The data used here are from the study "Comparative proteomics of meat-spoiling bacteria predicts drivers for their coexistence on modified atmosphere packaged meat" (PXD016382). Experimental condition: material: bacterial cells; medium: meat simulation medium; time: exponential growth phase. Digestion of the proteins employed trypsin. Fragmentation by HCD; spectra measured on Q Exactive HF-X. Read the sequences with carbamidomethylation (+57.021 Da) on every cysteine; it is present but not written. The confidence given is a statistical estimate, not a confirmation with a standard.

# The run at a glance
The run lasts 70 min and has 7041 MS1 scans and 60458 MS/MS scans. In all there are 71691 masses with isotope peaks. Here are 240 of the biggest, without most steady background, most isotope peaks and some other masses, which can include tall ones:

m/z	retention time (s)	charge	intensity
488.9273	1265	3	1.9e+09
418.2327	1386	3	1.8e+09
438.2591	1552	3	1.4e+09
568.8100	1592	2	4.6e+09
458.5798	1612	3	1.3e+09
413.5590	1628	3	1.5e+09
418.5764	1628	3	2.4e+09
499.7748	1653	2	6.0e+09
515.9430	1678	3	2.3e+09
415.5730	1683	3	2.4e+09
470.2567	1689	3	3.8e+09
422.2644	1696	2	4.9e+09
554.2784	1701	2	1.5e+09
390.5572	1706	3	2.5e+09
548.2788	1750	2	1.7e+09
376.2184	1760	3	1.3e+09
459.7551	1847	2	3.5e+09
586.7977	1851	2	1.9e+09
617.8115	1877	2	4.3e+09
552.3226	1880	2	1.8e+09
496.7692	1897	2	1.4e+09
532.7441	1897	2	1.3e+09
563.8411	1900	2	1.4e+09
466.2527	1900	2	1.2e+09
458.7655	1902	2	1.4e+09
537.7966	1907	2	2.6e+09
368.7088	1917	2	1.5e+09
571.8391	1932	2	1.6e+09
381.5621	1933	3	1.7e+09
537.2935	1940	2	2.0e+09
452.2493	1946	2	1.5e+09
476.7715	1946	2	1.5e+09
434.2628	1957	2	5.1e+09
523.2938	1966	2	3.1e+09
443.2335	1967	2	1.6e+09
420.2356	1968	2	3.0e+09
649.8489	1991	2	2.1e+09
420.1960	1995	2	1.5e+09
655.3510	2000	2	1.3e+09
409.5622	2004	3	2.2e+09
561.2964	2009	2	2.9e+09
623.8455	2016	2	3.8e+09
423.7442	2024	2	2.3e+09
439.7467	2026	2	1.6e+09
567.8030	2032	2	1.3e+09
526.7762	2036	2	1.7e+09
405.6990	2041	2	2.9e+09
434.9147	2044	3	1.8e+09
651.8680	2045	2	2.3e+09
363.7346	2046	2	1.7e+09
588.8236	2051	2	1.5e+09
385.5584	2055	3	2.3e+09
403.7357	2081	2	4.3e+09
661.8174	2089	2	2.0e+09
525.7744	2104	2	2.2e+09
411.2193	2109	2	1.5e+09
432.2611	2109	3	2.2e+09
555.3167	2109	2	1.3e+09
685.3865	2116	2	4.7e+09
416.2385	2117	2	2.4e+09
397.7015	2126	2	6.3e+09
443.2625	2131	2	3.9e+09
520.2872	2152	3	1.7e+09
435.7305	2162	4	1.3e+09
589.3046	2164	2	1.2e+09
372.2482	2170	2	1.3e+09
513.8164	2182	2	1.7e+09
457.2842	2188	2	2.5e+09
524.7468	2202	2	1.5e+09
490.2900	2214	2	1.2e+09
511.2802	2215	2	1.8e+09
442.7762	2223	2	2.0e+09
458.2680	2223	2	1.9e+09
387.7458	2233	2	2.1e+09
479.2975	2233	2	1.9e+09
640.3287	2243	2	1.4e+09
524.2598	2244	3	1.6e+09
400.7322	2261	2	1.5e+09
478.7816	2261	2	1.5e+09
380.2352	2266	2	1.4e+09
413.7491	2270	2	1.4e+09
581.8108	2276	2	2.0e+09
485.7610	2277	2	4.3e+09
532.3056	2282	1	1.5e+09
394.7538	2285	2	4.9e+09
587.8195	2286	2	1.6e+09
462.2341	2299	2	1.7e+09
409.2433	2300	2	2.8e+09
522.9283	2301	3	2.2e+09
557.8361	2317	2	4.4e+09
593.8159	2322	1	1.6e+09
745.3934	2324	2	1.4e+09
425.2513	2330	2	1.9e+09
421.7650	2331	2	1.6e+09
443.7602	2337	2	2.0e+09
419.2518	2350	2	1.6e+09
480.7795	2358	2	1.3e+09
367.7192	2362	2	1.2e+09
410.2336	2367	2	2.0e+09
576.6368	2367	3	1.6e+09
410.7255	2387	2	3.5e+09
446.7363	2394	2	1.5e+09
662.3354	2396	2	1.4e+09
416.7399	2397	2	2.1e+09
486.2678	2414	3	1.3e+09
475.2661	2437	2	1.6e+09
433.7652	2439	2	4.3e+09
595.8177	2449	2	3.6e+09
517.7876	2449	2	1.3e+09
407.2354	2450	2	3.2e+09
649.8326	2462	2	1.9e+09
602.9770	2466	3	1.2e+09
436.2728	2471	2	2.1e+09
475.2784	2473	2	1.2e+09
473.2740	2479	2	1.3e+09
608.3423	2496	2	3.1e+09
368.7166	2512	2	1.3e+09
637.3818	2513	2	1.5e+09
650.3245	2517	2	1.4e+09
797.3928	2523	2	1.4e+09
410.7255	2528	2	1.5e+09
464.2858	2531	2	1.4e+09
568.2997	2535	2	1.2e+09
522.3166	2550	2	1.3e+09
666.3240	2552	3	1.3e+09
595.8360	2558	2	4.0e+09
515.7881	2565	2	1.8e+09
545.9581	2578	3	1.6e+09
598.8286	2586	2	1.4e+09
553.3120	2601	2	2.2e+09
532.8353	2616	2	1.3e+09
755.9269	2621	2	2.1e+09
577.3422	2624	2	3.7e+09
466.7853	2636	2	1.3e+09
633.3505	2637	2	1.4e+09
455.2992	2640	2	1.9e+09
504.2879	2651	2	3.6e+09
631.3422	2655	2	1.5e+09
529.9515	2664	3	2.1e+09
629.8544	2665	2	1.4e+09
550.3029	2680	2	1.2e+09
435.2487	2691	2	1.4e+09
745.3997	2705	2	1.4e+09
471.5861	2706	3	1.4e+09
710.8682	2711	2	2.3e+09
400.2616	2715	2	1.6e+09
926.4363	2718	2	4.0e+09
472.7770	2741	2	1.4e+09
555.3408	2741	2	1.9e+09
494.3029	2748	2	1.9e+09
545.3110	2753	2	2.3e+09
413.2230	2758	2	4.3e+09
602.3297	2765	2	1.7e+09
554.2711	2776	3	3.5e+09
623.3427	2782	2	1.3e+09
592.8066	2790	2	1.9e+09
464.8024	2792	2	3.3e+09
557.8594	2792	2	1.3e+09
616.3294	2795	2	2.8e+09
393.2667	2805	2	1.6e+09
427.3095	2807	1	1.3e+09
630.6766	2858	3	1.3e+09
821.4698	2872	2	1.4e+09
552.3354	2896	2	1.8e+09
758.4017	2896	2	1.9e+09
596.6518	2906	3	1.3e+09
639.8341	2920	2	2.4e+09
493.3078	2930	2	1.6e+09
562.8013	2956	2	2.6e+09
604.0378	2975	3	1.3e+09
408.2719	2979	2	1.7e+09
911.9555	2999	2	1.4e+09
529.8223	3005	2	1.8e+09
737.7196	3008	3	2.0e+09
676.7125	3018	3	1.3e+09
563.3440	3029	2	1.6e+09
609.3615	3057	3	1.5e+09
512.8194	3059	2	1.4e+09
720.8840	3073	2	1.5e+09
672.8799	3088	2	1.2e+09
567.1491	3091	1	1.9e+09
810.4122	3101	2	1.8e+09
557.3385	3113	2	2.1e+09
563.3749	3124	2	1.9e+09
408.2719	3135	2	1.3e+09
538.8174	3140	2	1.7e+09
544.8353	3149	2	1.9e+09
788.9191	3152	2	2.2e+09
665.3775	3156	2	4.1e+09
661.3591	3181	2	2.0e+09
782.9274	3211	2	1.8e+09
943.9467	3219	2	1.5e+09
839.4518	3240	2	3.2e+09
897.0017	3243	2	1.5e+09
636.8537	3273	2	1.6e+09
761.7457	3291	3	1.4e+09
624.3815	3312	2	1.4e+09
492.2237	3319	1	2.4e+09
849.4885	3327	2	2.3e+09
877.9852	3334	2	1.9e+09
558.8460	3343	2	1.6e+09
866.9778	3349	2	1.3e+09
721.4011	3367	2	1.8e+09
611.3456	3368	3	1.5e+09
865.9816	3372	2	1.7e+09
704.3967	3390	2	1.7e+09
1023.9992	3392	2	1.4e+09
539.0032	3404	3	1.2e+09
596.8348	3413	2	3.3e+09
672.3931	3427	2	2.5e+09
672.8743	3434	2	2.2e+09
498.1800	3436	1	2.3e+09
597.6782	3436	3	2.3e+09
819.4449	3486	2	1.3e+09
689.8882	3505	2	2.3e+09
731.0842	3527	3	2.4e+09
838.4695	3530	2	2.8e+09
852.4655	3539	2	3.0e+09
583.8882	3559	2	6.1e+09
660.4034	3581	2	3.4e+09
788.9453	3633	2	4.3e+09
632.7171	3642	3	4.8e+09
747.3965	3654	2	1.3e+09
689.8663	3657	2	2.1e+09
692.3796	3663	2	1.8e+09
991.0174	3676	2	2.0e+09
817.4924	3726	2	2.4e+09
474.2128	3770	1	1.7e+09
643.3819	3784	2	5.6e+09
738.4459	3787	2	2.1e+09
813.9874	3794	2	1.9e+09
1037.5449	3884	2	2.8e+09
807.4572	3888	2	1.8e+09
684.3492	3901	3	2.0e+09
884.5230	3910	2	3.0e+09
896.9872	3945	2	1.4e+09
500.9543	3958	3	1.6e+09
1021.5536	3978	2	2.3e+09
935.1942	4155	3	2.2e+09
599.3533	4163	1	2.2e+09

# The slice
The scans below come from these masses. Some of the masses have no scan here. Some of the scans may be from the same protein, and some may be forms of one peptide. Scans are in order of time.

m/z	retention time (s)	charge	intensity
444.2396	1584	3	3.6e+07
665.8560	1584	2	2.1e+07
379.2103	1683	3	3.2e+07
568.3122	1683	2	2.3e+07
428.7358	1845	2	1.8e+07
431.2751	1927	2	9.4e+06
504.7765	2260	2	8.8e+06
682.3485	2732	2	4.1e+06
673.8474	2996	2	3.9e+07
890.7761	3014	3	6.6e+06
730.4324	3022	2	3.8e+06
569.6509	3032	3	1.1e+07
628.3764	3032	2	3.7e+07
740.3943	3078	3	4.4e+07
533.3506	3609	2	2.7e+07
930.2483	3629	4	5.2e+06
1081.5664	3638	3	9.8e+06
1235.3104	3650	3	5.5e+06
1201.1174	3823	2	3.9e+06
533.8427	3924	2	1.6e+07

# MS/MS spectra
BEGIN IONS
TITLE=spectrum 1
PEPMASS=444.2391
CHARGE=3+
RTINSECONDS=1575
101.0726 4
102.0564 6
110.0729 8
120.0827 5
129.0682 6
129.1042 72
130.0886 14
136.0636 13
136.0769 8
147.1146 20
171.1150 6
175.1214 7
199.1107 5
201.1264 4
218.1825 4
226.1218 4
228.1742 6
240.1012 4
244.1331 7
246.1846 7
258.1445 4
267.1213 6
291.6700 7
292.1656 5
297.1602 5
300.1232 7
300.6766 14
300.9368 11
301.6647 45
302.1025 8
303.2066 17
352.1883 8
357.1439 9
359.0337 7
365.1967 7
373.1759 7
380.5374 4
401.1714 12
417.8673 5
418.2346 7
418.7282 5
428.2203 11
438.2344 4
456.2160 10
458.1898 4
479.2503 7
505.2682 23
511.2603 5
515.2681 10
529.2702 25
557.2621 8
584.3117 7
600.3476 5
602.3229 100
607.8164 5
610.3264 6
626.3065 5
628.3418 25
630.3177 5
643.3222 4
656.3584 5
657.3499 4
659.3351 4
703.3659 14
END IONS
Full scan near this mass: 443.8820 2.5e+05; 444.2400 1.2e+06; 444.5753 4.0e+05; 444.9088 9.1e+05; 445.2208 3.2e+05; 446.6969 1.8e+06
Candidate: VKDEGVTPSDGVK, very strong
Peaks accounted for:
mz,ion
147.1146,y1
246.1846,y2
303.2066,y3
418.2346,y4
505.2682,y5
602.3229,y6
301.6647,y6^2+
703.3659,y7
352.1883,y7^2+
228.1742,b2
529.2702,b5
628.3418,b6
365.1967,b7^2+
129.1042,y1-H2O
130.0886,y1-NH3
244.1331,y5-H2O^2+
584.3117,y6-H2O
511.2603,b5-H2O
610.3264,b6-H2O
438.2344,p-H2O^3+
171.1150,internal TP-CO
199.1107,internal TP
201.1264,internal VT
300.1232,internal PSD
302.1025,internal DEG
357.1439,internal PSDG
373.1759,internal KDE
401.1714,internal DEGV
456.2160,internal PSDGV
102.0564,E immonium

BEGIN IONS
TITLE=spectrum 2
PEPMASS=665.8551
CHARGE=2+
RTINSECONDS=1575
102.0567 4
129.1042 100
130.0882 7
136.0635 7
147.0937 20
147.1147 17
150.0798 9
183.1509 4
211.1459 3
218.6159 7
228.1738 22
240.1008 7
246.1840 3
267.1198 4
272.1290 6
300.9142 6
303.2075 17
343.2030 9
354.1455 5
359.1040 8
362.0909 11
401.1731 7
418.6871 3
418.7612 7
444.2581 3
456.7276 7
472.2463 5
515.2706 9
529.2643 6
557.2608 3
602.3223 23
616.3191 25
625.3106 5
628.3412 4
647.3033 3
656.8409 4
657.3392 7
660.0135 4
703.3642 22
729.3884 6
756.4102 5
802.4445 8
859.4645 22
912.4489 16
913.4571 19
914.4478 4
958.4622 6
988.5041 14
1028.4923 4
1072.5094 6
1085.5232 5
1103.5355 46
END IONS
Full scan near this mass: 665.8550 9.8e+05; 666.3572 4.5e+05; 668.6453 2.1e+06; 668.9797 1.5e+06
The same neutral mass as scan 1, in a different charge state and at about the same time. The peaks in common include that scan's b2, b5, b6, y1, y2, y3, y6 and y7.
Candidate: VKDEGVTPSDGVK, very strong
Peaks accounted for:
mz,ion
147.1147,y1
246.1840,y2
303.2075,y3
602.3223,y6
703.3642,y7
802.4445,y8
859.4645,y9
988.5041,y10
1103.5355,y11
616.3191,y12^2+
228.1738,b2
343.2030,b3
472.2463,b4
529.2643,b5
628.3412,b6
729.3884,b7
1028.4923,b10
1085.5232,b11
129.1042,y1-H2O
130.0882,y1-NH3
211.1459,b2-NH3
657.3392,p-NH3^2+
272.1290,internal DGV
401.1731,internal DEGV
102.0567,E immonium

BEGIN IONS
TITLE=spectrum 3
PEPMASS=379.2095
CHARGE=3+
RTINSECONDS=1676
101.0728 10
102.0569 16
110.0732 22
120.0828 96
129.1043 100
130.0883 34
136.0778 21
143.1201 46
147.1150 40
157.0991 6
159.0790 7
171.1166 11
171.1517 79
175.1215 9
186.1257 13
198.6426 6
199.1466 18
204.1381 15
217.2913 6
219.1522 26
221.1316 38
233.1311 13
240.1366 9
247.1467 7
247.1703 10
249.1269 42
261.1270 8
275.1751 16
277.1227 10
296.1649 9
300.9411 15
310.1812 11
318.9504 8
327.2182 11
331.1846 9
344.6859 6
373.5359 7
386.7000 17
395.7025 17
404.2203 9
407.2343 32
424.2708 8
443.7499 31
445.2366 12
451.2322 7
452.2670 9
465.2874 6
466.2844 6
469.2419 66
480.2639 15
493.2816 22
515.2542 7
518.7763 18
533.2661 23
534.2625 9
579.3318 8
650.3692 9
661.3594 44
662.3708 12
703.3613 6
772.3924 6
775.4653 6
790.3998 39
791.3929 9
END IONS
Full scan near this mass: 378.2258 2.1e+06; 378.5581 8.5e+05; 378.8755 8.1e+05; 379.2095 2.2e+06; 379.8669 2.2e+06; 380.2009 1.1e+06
Candidate: VVFEKEEAGK, very strong
Peaks accounted for:
mz,ion
147.1150,y1
204.1381,y2
275.1751,y3
404.2203,y4
533.2661,y5
661.3594,y6
331.1846,y6^2+
790.3998,y7
395.7025,y7^2+
469.2419,y8^2+
518.7763,y9^2+
199.1466,b2
129.1043,y1-H2O
130.0883,y1-NH3
186.1257,y2-H2O
515.2542,y5-H2O
772.3924,y7-H2O
386.7000,y7-H2O^2+
171.1517,a2
373.5359,p-NH3^3+
219.1522,internal VF-CO
247.1467,internal VF
249.1269,internal FE-CO
277.1227,internal FE
534.2625,internal FEKE
102.0569,E immonium
120.0828,F immonium

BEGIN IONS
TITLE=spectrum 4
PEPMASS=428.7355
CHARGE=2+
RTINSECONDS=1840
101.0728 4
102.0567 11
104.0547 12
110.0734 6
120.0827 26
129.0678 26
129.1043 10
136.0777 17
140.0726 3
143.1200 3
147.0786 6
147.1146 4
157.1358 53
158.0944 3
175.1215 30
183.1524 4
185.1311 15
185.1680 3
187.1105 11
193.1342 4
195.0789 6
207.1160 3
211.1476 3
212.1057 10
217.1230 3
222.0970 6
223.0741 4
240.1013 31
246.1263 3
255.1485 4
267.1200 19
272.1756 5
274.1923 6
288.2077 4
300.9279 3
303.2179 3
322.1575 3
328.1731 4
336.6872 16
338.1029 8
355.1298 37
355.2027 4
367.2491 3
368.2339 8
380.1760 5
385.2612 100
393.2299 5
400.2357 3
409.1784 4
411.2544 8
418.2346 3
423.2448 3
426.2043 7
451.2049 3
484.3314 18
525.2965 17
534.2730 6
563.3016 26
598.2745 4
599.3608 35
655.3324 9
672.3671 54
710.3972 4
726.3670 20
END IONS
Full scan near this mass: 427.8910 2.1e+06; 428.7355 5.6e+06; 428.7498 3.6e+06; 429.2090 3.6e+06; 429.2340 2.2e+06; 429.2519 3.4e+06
Candidate: EQDVPIR, very strong
Peaks accounted for:
mz,ion
175.1215,y1
288.2077,y2
385.2612,y3
484.3314,y4
599.3608,y5
158.0944,y1-NH3
367.2491,y3-H2O
368.2339,y3-NH3
710.3972,y6-NH3
240.1013,b2-H2O
355.1298,b3-H2O
102.0567,a1
101.0728,Q immonium

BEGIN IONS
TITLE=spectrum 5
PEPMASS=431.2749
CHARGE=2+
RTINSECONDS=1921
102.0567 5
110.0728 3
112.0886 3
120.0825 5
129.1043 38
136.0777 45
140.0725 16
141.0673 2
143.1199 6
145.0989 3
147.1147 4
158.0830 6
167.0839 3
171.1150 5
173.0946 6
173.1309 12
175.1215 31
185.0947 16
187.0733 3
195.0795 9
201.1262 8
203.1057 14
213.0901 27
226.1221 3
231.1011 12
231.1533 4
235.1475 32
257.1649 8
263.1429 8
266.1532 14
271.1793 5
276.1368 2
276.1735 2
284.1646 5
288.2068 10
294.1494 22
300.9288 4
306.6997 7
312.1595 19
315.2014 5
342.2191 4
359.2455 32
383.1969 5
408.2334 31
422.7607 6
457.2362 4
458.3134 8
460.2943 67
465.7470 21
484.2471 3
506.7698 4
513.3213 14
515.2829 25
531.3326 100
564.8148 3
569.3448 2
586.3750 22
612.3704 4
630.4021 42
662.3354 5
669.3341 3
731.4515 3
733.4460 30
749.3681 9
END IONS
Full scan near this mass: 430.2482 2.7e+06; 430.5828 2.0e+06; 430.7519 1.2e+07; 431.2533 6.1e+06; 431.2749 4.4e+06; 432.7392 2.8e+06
Candidate: KFQVIAR, strong; alternatively KFQVAIR, very weak
Two adjacent residues could be the other way round.
Peaks accounted for, assuming the first:
mz,ion
175.1215,y1
359.2455,y3
458.3134,y4
586.3750,y5
733.4460,y6
276.1735,b2
342.2191,y3-NH3
569.3448,y5-NH3
422.7607,p-NH3^2+
112.0886,R-NH3 immonium
120.0825,F immonium
Another precursor seems to contribute: ETVATAIR/2 at m/z 430.75, with b2 231.1011, y2 288.2068, y4 460.2943, y5 531.3326, y6 630.4021, y7 731.4515

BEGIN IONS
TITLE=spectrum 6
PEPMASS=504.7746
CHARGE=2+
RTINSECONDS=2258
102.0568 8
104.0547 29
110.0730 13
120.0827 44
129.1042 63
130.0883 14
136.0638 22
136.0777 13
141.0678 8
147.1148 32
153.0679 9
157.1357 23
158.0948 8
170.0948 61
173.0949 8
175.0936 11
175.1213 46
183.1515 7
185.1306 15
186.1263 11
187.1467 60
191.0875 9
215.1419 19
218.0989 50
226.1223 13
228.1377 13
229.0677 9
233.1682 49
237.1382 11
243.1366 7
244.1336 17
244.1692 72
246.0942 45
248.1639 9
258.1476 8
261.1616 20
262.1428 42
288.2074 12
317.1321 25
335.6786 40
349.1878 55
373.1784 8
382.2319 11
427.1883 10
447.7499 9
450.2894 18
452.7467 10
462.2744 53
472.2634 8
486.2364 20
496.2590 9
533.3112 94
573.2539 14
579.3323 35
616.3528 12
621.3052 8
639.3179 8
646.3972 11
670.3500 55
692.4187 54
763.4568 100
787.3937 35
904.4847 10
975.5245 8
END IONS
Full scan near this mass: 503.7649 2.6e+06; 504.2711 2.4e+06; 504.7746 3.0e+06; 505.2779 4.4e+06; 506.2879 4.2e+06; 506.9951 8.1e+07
Candidate: NMALEFKR, very strong
Peaks accounted for:
mz,ion
175.1213,y1
450.2894,y3
579.3323,y4
692.4187,y5
763.4568,y6
382.2319,y6^2+
447.7499,y7^2+
246.0942,b2
317.1321,b3
158.0948,y1-NH3
229.0677,b2-NH3
218.0989,a2
496.2590,p-NH3^2+
102.0568,E immonium
104.0547,M immonium
120.0827,F immonium

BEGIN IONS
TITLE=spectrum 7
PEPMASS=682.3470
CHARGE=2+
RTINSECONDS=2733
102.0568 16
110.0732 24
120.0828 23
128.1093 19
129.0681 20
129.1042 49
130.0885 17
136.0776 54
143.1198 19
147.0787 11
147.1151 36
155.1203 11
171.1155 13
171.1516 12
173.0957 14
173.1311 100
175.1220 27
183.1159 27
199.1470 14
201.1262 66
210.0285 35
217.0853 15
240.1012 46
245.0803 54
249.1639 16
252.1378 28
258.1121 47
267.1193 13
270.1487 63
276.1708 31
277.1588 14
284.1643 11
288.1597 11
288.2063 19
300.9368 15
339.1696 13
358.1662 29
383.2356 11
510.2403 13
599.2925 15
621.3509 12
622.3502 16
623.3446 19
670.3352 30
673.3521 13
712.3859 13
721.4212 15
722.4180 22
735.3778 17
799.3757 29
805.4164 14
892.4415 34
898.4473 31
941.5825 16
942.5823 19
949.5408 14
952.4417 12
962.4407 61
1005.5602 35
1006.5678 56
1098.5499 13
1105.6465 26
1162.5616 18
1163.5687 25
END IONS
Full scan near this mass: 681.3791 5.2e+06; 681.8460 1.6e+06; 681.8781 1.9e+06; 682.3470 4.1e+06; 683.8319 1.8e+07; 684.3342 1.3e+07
Candidate: VTSIYEAAM(ox)AYK via the M+1 peak, very strong
Peaks accounted for:
mz,ion
147.1151,y1
599.2925,y5
670.3352,y6
799.3757,y7
962.4407,y8
1162.5616,y10
201.1262,b2
288.1597,b3
129.1042,y1-H2O
130.0885,y1-NH3
735.3778,y7-CH4SO
898.4473,y8-CH4SO
183.1159,b2-H2O
270.1487,b3-H2O
383.2356,b4-H2O
173.1311,a2
102.0568,E immonium
136.0776,Y immonium
1163.5687,y10 isotope

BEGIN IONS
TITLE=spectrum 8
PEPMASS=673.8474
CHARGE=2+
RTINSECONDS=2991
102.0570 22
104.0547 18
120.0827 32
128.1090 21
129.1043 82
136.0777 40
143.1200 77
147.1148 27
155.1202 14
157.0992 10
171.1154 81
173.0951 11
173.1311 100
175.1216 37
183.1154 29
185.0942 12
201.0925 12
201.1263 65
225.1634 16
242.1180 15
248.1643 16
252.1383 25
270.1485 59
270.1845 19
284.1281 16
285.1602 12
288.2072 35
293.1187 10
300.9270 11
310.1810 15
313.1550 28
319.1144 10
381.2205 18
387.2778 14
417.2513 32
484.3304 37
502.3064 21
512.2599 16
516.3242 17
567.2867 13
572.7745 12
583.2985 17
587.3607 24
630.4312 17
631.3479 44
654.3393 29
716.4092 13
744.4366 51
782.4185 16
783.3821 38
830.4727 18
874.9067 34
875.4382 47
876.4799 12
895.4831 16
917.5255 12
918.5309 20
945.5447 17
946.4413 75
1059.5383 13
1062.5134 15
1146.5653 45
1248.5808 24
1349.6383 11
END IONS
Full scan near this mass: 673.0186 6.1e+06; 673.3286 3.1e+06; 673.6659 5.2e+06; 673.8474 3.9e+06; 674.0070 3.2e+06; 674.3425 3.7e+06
Candidate: VTSIYEAAMAYK, very strong
Peaks accounted for:
mz,ion
147.1148,y1
310.1810,y2
381.2205,y3
512.2599,y4
583.2985,y5
654.3393,y6
783.3821,y7
946.4413,y8
1059.5383,y9
1146.5653,y10
201.1263,b2
129.1043,y1-H2O
183.1154,b2-H2O
270.1485,b3-H2O
173.1311,a2
102.0570,E immonium
104.0547,M immonium
136.0777,Y immonium
Another precursor seems to contribute: KADLNTSNDNAMLEDVIR/3 at m/z 673.68, with y1 175.1216, y2 288.2072, y3 387.2778, y4 502.3064, y5 631.3479, y6 744.4366

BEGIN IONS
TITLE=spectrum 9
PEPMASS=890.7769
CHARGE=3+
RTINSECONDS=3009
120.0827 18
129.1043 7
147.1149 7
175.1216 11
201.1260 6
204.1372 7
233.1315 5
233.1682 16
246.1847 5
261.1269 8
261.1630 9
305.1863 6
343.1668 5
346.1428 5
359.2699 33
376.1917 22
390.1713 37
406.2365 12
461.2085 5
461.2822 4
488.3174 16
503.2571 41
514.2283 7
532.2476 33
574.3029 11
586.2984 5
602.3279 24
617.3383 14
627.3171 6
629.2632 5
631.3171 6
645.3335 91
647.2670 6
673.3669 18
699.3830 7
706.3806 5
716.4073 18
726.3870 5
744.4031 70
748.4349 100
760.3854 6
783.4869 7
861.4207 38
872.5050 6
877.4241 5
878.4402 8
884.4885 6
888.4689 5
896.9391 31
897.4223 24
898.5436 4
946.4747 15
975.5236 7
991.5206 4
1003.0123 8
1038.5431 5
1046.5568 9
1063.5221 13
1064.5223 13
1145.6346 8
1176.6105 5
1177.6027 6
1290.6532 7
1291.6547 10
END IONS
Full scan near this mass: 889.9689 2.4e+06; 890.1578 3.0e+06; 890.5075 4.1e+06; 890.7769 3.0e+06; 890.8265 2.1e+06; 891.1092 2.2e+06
Candidate: ESFETALVAPSGNQGFGLSKEESER via the M+1 peak, weak
Peaks accounted for:
mz,ion
175.1216,y1
861.4207,y16^2+
896.9391,y17^2+
946.4747,y18^2+
1003.0123,y19^2+
1038.5431,y20^2+
346.1428,b3-H2O
120.0827,F immonium

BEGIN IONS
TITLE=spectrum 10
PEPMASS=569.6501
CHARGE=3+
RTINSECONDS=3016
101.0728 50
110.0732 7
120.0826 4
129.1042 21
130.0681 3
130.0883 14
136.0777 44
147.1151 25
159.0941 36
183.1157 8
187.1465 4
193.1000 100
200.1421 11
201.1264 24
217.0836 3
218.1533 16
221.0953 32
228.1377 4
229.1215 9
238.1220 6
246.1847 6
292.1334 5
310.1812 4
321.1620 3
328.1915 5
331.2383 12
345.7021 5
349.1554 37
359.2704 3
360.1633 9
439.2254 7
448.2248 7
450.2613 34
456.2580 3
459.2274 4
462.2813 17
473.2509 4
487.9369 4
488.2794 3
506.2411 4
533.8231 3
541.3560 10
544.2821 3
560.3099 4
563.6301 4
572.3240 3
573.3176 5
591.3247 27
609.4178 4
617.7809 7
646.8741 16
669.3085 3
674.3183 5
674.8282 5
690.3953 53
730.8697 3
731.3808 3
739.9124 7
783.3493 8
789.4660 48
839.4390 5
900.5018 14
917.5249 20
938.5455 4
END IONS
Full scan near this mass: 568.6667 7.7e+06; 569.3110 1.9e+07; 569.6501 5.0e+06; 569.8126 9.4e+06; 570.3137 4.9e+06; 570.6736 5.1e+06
Candidate: DIWPEKHEIEALVK, very strong
Peaks accounted for:
mz,ion
147.1151,y1
246.1847,y2
359.2704,y3
938.5455,y8
533.8231,y9^2+
646.8741,y11^2+
739.9124,y12^2+
229.1215,b2
731.3808,b12^2+
129.1042,y1-H2O
130.0883,y1-NH3
201.1264,a2
110.0732,H immonium
159.0941,W immonium
Another precursor seems to contribute: RFDSYNWQHLLVK/3 at m/z 569.31, with b4 506.2411, y5 609.4178, b5 669.3085, b6 783.3493

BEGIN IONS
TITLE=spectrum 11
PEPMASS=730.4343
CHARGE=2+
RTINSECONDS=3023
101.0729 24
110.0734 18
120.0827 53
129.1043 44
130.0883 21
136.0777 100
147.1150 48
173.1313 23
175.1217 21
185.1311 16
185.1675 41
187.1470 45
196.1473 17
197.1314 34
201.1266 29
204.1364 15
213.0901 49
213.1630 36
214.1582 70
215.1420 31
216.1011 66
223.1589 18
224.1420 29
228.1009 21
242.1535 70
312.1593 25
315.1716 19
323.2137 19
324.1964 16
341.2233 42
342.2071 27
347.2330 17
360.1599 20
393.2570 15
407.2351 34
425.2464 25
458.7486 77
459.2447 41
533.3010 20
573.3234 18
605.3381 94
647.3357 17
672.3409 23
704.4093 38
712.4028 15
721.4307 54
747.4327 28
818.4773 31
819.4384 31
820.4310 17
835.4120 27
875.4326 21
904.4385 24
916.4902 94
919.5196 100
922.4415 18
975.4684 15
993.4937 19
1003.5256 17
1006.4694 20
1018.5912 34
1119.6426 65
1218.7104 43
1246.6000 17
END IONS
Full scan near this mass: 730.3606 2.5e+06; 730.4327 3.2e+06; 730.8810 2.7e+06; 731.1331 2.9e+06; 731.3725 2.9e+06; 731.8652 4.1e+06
Candidate: QLVTVTATLGETVK, very strong
Peaks accounted for:
mz,ion
147.1150,y1
347.2330,y3
533.3010,y5
747.4327,y7
818.4773,y8
919.5196,y9
1018.5912,y10
1119.6426,y11
1218.7104,y12
242.1535,b2
341.2233,b3
129.1043,y1-H2O
130.0883,y1-NH3
224.1420,b2-H2O
323.2137,b3-H2O
324.1964,b3-NH3
425.2464,b4-NH3
101.0729,a1
214.1582,a2
721.4307,p-H2O^2+

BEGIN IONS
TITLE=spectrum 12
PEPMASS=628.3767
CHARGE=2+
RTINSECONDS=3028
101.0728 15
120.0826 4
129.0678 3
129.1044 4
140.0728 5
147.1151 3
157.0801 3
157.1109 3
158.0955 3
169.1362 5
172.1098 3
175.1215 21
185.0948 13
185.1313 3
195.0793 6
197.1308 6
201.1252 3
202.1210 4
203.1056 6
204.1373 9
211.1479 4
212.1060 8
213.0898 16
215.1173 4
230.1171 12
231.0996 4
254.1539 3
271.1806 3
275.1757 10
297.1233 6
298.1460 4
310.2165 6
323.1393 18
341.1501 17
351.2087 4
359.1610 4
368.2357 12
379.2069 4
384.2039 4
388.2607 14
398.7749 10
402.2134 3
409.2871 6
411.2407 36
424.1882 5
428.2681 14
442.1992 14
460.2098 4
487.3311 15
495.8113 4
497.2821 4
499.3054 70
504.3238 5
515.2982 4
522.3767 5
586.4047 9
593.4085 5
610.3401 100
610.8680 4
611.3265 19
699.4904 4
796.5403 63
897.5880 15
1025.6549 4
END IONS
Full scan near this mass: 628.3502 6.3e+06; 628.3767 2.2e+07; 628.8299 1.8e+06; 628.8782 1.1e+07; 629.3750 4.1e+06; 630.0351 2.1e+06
Candidate: ETQTPLVVLAGK, very strong
Peaks accounted for:
mz,ion
147.1151,y1
204.1373,y2
275.1757,y3
388.2607,y4
487.3311,y5
586.4047,y6
699.4904,y7
796.5403,y8
398.7749,y8^2+
897.5880,y9
1025.6549,y10
231.0996,b2
359.1610,b3
460.2098,b4
129.1044,y1-H2O
504.3238,y10-H2O^2+
213.0898,b2-H2O
341.1501,b3-H2O
442.1992,b4-H2O
203.1056,a2
310.2165,internal PLV
409.2871,internal PLVV
593.4085,internal PLVVLA
101.0728,Q immonium

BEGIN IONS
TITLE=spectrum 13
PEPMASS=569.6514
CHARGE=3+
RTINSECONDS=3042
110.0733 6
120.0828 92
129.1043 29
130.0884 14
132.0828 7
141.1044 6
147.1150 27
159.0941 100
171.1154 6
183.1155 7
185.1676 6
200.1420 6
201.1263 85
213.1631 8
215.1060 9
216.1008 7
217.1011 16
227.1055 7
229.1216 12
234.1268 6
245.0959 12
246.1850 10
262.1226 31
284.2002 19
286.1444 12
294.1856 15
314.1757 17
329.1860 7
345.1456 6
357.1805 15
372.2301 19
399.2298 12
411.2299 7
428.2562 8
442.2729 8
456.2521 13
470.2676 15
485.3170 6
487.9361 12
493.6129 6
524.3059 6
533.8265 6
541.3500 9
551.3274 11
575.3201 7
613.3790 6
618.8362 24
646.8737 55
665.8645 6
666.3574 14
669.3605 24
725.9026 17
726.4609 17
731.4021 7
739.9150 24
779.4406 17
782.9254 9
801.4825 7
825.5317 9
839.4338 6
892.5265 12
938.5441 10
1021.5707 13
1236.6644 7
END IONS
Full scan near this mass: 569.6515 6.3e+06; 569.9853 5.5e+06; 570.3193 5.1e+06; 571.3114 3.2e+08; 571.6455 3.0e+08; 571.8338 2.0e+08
Same precursor as scan 10 and at about the same time. The peaks in common include scan 10's b2, y1, y2, y8, y9^2+, y11^2+ and y12^2+.
Candidate: DIWPEKHEIEALVK, very strong
Peaks accounted for:
mz,ion
147.1150,y1
246.1850,y2
801.4825,y7
938.5441,y8
533.8265,y9^2+
646.8737,y11^2+
739.9150,y12^2+
493.6129,y12^3+
229.1216,b2
129.1043,y1-H2O
130.0884,y1-NH3
731.4021,y12-NH3^2+
201.1263,a2
284.2002,internal ALV
110.0733,H immonium
159.0941,W immonium
Another precursor seems to contribute: VDVVLQLPAGK/2 at m/z 569.85, with b2 215.1060, b3 314.1757, y4 372.2301, y5 485.3170, y6 613.3790, y7 726.4609, y8 825.5317

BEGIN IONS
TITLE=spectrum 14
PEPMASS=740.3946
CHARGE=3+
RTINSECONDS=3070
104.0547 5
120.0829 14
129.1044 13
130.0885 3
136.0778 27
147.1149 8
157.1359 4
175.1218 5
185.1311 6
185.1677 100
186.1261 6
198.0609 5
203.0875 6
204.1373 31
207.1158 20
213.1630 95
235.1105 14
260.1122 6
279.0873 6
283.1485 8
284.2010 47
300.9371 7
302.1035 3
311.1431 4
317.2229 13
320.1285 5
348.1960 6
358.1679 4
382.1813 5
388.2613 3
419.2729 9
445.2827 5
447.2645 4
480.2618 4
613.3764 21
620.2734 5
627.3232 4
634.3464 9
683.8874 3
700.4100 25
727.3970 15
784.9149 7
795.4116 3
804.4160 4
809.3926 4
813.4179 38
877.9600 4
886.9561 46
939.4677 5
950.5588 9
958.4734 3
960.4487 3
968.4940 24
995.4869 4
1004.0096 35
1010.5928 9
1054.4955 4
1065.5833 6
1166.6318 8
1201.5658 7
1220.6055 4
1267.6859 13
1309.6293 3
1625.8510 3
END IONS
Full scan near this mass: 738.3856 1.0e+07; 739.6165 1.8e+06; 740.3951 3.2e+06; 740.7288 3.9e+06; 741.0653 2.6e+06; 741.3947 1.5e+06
Candidate: VLAYFGDSVTTDHISPAGAIGK, very strong
Peaks accounted for:
mz,ion
147.1149,y1
204.1373,y2
317.2229,y3
388.2613,y4
445.2827,y5
613.3764,y7
700.4100,y8
950.5588,y10
1065.5833,y11
1166.6318,y12
1267.6859,y13
634.3464,y13^2+
727.3970,y15^2+
784.9149,y16^2+
1625.8510,y17
813.4179,y17^2+
886.9561,y18^2+
968.4940,y19^2+
1004.0096,y20^2+
213.1630,b2
284.2010,b3
447.2645,b4
129.1044,y1-H2O
130.0885,y1-NH3
186.1261,y2-H2O
804.4160,y17-H2O^2+
877.9600,y18-H2O^2+
995.4869,y20-NH3^2+
185.1677,a2
419.2729,a4
157.1359,internal LA-CO
185.1311,internal LA
207.1158,internal AY-CO
235.1105,internal AY
283.1485,internal YF-CO
311.1431,internal YF
320.1285,internal FGD
348.1960,internal LAY
382.1813,internal AYF
120.0829,F immonium
136.0778,Y immonium

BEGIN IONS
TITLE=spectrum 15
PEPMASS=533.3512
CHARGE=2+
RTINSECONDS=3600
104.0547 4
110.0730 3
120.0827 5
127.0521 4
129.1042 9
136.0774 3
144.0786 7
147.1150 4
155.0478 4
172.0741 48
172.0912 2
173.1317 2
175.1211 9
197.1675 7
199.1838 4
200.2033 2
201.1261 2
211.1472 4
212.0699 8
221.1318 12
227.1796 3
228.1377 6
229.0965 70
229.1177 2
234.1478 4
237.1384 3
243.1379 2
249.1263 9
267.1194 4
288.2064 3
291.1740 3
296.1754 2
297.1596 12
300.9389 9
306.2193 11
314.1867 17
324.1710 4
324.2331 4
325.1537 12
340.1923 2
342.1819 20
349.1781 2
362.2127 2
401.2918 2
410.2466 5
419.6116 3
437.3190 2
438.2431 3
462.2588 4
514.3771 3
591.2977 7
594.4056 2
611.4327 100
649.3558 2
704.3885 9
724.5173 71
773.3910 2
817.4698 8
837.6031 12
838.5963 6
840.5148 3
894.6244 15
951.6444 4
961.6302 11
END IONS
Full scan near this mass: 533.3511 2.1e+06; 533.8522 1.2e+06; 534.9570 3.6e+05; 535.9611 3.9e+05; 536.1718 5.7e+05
Candidate: NGGILPLILR, very strong
Peaks accounted for:
mz,ion
175.1211,y1
288.2064,y2
401.2918,y3
514.3771,y4
611.4327,y5
306.2193,y5^2+
724.5173,y6
837.6031,y7
894.6244,y8
951.6444,y9
172.0741,b2
229.0965,b3
342.1819,b4
594.4056,y5-NH3
155.0478,b2-NH3
212.0699,b3-NH3
324.1710,b4-H2O
325.1537,b4-NH3
438.2431,b5-NH3
144.0786,a2
314.1867,a4
199.1838,internal IL-CO
211.1472,internal LP
227.1796,internal IL
228.1377,internal GGI
324.2331,internal ILP
437.3190,internal ILPL

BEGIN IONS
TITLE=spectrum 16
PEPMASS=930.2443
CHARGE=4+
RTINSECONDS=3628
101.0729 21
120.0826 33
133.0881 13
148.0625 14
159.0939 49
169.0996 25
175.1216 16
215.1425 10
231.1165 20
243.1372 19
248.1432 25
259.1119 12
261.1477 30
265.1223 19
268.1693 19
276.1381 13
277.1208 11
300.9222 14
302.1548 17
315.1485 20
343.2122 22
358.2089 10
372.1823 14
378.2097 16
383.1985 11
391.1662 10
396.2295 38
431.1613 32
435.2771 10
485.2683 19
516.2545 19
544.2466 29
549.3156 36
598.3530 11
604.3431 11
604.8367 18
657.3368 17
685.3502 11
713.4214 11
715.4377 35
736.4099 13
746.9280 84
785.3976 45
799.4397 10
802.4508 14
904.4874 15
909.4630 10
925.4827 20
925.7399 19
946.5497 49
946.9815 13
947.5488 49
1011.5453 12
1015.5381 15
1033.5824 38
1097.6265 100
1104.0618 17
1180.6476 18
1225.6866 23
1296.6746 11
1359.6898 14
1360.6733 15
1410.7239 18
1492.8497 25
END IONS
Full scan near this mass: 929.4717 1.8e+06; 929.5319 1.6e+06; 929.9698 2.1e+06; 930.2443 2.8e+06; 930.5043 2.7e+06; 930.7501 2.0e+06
Candidate: QFDGLIITEEHVEALSQWQPAVQPGEVPFKPAR via the M+1 peak, moderate; alternatively Q(deam)FDGLIITEEHVEALSQWQPAVQPGEVPFKPAR, very weak; alternatively QFDGLIITEEHVEALSQWQ(deam)PAVQPGEVPFKPAR, very weak
Deamidation and a 13C precursor both add about 1 Da.
Peaks accounted for, assuming the first:
mz,ion
175.1216,y1
343.2122,y3
715.4377,y6
1097.6265,y10
549.3156,y10^2+
1225.6866,y11
1492.8497,y14
746.9280,y14^2+
1011.5453,y18^2+
276.1381,b2
391.1662,b3
604.3431,y11-H2O^2+
604.8367,y11-NH3^2+
802.4508,y15-NH3^2+
259.1119,b2-NH3
431.1613,b4-NH3
544.2466,b5-NH3
657.3368,b6-NH3
946.9815,b17-H2O^2+
1104.0618,b19-H2O^2+
101.0729,a1
248.1432,a2
925.7399,p-NH3^4+
169.0996,internal PA
215.1425,internal IT
268.1693,internal PAV
315.1485,internal QW
383.1985,internal PGEV
396.2295,internal QPAV
120.0826,F immonium
159.0939,W immonium

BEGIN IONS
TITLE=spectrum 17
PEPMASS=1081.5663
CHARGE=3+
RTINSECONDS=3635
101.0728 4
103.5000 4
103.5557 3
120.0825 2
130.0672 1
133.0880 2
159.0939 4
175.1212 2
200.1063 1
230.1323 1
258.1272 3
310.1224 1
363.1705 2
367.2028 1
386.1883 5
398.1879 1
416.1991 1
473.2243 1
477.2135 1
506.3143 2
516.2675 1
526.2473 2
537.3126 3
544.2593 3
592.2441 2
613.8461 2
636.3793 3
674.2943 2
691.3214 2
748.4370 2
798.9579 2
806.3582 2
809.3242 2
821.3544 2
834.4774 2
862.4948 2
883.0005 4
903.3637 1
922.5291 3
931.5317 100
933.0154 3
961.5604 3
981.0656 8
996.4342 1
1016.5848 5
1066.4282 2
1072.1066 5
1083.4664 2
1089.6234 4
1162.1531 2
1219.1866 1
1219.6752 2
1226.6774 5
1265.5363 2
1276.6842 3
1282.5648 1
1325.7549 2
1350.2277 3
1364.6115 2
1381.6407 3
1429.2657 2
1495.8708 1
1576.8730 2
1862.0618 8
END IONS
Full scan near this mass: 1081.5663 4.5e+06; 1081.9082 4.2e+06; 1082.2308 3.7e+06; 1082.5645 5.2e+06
Candidate: WAQSAFDNYQAVPPATGIVHQVNLEFLAR, very strong
Peaks accounted for:
mz,ion
175.1212,y1
506.3143,y4
748.4370,y6
862.4948,y7
961.5604,y8
1089.6234,y9
1226.6774,y10
613.8461,y10^2+
1325.7549,y11
1495.8708,y13
798.9579,y14^2+
834.4774,y15^2+
883.0005,y16^2+
1862.0618,y17
931.5317,y17^2+
981.0656,y18^2+
1016.5848,y19^2+
1162.1531,y21^2+
1276.6842,y23^2+
1350.2277,y24^2+
1429.2657,y26^2+
258.1272,b2
386.1883,b3
473.2243,b4
544.2593,b5
691.3214,b6
806.3582,b7
1083.4664,b9
1282.5648,b11
1381.6407,b12
922.5291,y17-H2O^2+
1072.1066,y20-NH3^2+
526.2473,b5-H2O
674.2943,b6-NH3
1265.5363,b11-NH3
1364.6115,b12-NH3
230.1323,a2
516.2675,a5
200.1063,internal AQ
363.1705,internal YQA
367.2028,internal PPAT
477.2135,internal NYQA
537.3126,internal PPATGI
101.0728,Q immonium
120.0825,F immonium
159.0939,W immonium

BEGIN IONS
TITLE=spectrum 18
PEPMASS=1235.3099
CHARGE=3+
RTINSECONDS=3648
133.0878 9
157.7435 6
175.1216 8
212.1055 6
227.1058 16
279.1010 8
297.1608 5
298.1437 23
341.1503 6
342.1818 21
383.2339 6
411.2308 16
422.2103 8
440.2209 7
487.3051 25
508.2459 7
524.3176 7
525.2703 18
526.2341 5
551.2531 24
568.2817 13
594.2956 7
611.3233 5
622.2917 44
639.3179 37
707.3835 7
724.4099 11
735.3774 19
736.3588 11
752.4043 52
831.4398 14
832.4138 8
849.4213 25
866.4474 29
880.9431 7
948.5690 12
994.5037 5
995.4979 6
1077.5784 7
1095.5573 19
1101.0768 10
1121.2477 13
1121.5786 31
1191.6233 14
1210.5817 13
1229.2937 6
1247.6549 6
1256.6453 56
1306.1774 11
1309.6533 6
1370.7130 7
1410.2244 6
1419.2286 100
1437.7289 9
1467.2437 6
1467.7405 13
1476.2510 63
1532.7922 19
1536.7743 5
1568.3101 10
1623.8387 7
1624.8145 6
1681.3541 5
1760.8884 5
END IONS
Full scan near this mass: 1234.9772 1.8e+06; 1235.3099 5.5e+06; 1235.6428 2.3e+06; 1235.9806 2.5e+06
Candidate: LGGNPEAINPEVPVDLVIDHSVQVDTYGTADALQR via the M+1 peak, very strong
Peaks accounted for:
mz,ion
175.1216,y1
487.3051,y4
831.4398,y8
994.5037,y9
1095.5573,y10
1210.5817,y11
1309.6533,y12
1437.7289,y13
1536.7743,y14
1760.8884,y16
880.9431,y16^2+
1101.0768,y20^2+
1256.6453,y23^2+
1306.1774,y24^2+
1370.7130,y25^2+
1419.2286,y26^2+
1476.2510,y27^2+
1532.7922,y28^2+
1568.3101,y29^2+
1681.3541,y31^2+
342.1818,b4
568.2817,b6
639.3179,b7
752.4043,b8
866.4474,b9
1191.6233,b12
1247.6549,y23-H2O^2+
1410.2244,y26-H2O^2+
1467.2437,y27-H2O^2+
1467.7405,y27-NH3^2+
1623.8387,y30-H2O^2+
422.2103,b5-NH3
551.2531,b6-NH3
622.2917,b7-NH3
735.3774,b8-NH3
849.4213,b9-NH3
611.3233,a7
724.4099,a8
1229.2937,p-NH3^3+
212.1055,internal NP
227.1058,internal PE
298.1437,internal PEA
341.1503,internal NPE
411.2308,internal PEAI
440.2209,internal NPEV
524.3176,internal PVDLV
525.2703,internal PEAIN

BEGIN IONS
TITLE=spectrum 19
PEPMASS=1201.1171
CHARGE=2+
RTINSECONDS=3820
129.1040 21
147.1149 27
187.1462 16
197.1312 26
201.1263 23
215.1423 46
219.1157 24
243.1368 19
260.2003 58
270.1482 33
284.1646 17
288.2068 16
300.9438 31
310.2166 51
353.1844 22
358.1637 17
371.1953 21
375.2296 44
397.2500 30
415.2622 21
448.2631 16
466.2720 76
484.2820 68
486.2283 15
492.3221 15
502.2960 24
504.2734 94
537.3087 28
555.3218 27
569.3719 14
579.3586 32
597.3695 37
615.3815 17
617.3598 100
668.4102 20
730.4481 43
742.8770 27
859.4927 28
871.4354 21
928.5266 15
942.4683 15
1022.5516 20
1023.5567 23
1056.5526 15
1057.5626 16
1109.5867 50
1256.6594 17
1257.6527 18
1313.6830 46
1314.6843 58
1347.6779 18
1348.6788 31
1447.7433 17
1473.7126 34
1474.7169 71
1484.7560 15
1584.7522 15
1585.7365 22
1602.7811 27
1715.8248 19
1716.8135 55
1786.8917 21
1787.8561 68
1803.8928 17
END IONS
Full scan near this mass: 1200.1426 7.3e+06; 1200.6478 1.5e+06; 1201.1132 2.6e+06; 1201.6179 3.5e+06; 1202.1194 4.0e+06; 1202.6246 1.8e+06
Candidate: LTLSSIANQCGFSYEIIEDLK, very strong
Peaks accounted for:
mz,ion
147.1149,y1
260.2003,y2
375.2296,y3
504.2734,y4
617.3598,y5
730.4481,y6
859.4927,y7
1022.5516,y8
1109.5867,y9
1256.6594,y10
1313.6830,y11
1473.7126,y12
1715.8248,y14
215.1423,b2
415.2622,b4
502.2960,b5
615.3815,b6
928.5266,b9
129.1040,y1-H2O
1584.7522,y13-NH3
197.1312,b2-H2O
310.2166,b3-H2O
397.2500,b4-H2O
484.2820,b5-H2O
597.3695,b6-H2O
668.4102,b7-H2O
187.1462,a2
201.1263,internal LS
243.1368,internal EI
358.1637,internal IED
1023.5567,y8 isotope
1257.6527,y10 isotope
1314.6843,y11 isotope

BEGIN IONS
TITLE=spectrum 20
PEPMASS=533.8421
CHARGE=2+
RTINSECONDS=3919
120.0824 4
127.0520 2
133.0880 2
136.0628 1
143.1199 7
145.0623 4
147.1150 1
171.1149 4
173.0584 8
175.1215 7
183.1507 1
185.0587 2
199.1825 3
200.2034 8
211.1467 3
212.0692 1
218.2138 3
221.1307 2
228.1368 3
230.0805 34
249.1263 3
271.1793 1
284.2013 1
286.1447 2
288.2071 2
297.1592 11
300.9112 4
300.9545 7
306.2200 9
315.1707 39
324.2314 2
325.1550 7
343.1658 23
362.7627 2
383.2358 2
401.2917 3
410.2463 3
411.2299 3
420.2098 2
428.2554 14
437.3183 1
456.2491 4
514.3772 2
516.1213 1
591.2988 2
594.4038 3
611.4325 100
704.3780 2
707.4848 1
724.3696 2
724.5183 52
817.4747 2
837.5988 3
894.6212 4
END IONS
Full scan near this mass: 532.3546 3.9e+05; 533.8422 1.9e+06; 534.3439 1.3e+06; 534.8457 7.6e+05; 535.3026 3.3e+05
Compared with scan 15, the neutral mass is about 0.98 Da heavier. Shared peaks include that scan's y2, y3, y4, y5, y5^2+, y6, y7 and y8. Shifted by that mass: that scan's b2 to 173.0584, b3 to 230.0805, b4 to 343.1658.
Candidate: N(deam)GGILPLILR, very strong
Peaks accounted for:
mz,ion
175.1215,y1
288.2071,y2
401.2917,y3
514.3772,y4
611.4325,y5
306.2200,y5^2+
724.5183,y6
362.7627,y6^2+
837.5988,y7
894.6212,y8
173.0584,b2
230.0805,b3
343.1658,b4
456.2491,b5
271.1793,y2-NH3
594.4038,y5-NH3
707.4848,y6-NH3
212.0692,b3-H2O
325.1550,b4-H2O
145.0623,a2
315.1707,a4
428.2554,a5
143.1199,internal GI-CO
171.1149,internal GI
183.1507,internal LP-CO
211.1467,internal LP
228.1368,internal GGI
284.2013,internal GIL
324.2314,internal ILP
437.3183,internal ILPL

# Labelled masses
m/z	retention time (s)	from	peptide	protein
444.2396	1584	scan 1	VKDEGVTPSDGVK	Anti-sigma B factor RsbW (A0A1D2JZT6)
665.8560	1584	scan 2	VKDEGVTPSDGVK	Anti-sigma B factor RsbW (A0A1D2JZT6)
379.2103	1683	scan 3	VVFEKEEAGK	acnA
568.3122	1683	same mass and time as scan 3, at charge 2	VVFEKEEAGK	acnA
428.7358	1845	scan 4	EQDVPIR	acnA
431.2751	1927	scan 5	KFQVIAR	acnA
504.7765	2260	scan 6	NMALEFKR	acnA
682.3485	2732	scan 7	VTSIYEAAM(ox)AYK via the M+1 peak	acnA
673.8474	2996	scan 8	VTSIYEAAMAYK	acnA
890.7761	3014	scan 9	ESFETALVAPSGNQGFGLSKEESER via the M+1 peak (uncertain)	acnA, if the peptide is right
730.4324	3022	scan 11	QLVTVTATLGETVK	acnA
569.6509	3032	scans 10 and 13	DIWPEKHEIEALVK	acnA
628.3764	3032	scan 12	ETQTPLVVLAGK	acnA
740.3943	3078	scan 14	VLAYFGDSVTTDHISPAGAIGK	acnA
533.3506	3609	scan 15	NGGILPLILR	acnA
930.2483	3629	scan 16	QFDGLIITEEHVEALSQWQPAVQPGEVPFKPAR via the M+1 peak (uncertain)	acnA
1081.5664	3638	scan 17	WAQSAFDNYQAVPPATGIVHQVNLEFLAR	acnA
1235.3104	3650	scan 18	LGGNPEAINPEVPVDLVIDHSVQVDTYGTADALQR via the M+1 peak	acnA
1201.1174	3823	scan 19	LTLSSIANQCGFSYEIIEDLK	Anti-sigma B factor RsbW (A0A1D2JZT6)
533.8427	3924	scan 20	N(deam)GGILPLILR	acnA

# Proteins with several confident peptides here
- Scans 1, 2 and 19: 2 peptides of Anti-sigma B factor RsbW (CNY62_09385, A0A1D2JZT6). These scans cover residues 25-45 and 83-95 of its 148 residues.
- Scans 3, 4, 5, 6, 7, 8, 10, 11, 12, 13, 14, 15, 16, 17, 18 and 20: 13 peptides of Aconitate hydratase (acnA, A0A1D2K4S7). These scans cover residues 51-83, 108-150, 160-198, 591-604, 670-691, 701-707, 753-776, 851-871 and 883-892 of its 899 residues. Scan 9 may belong here too.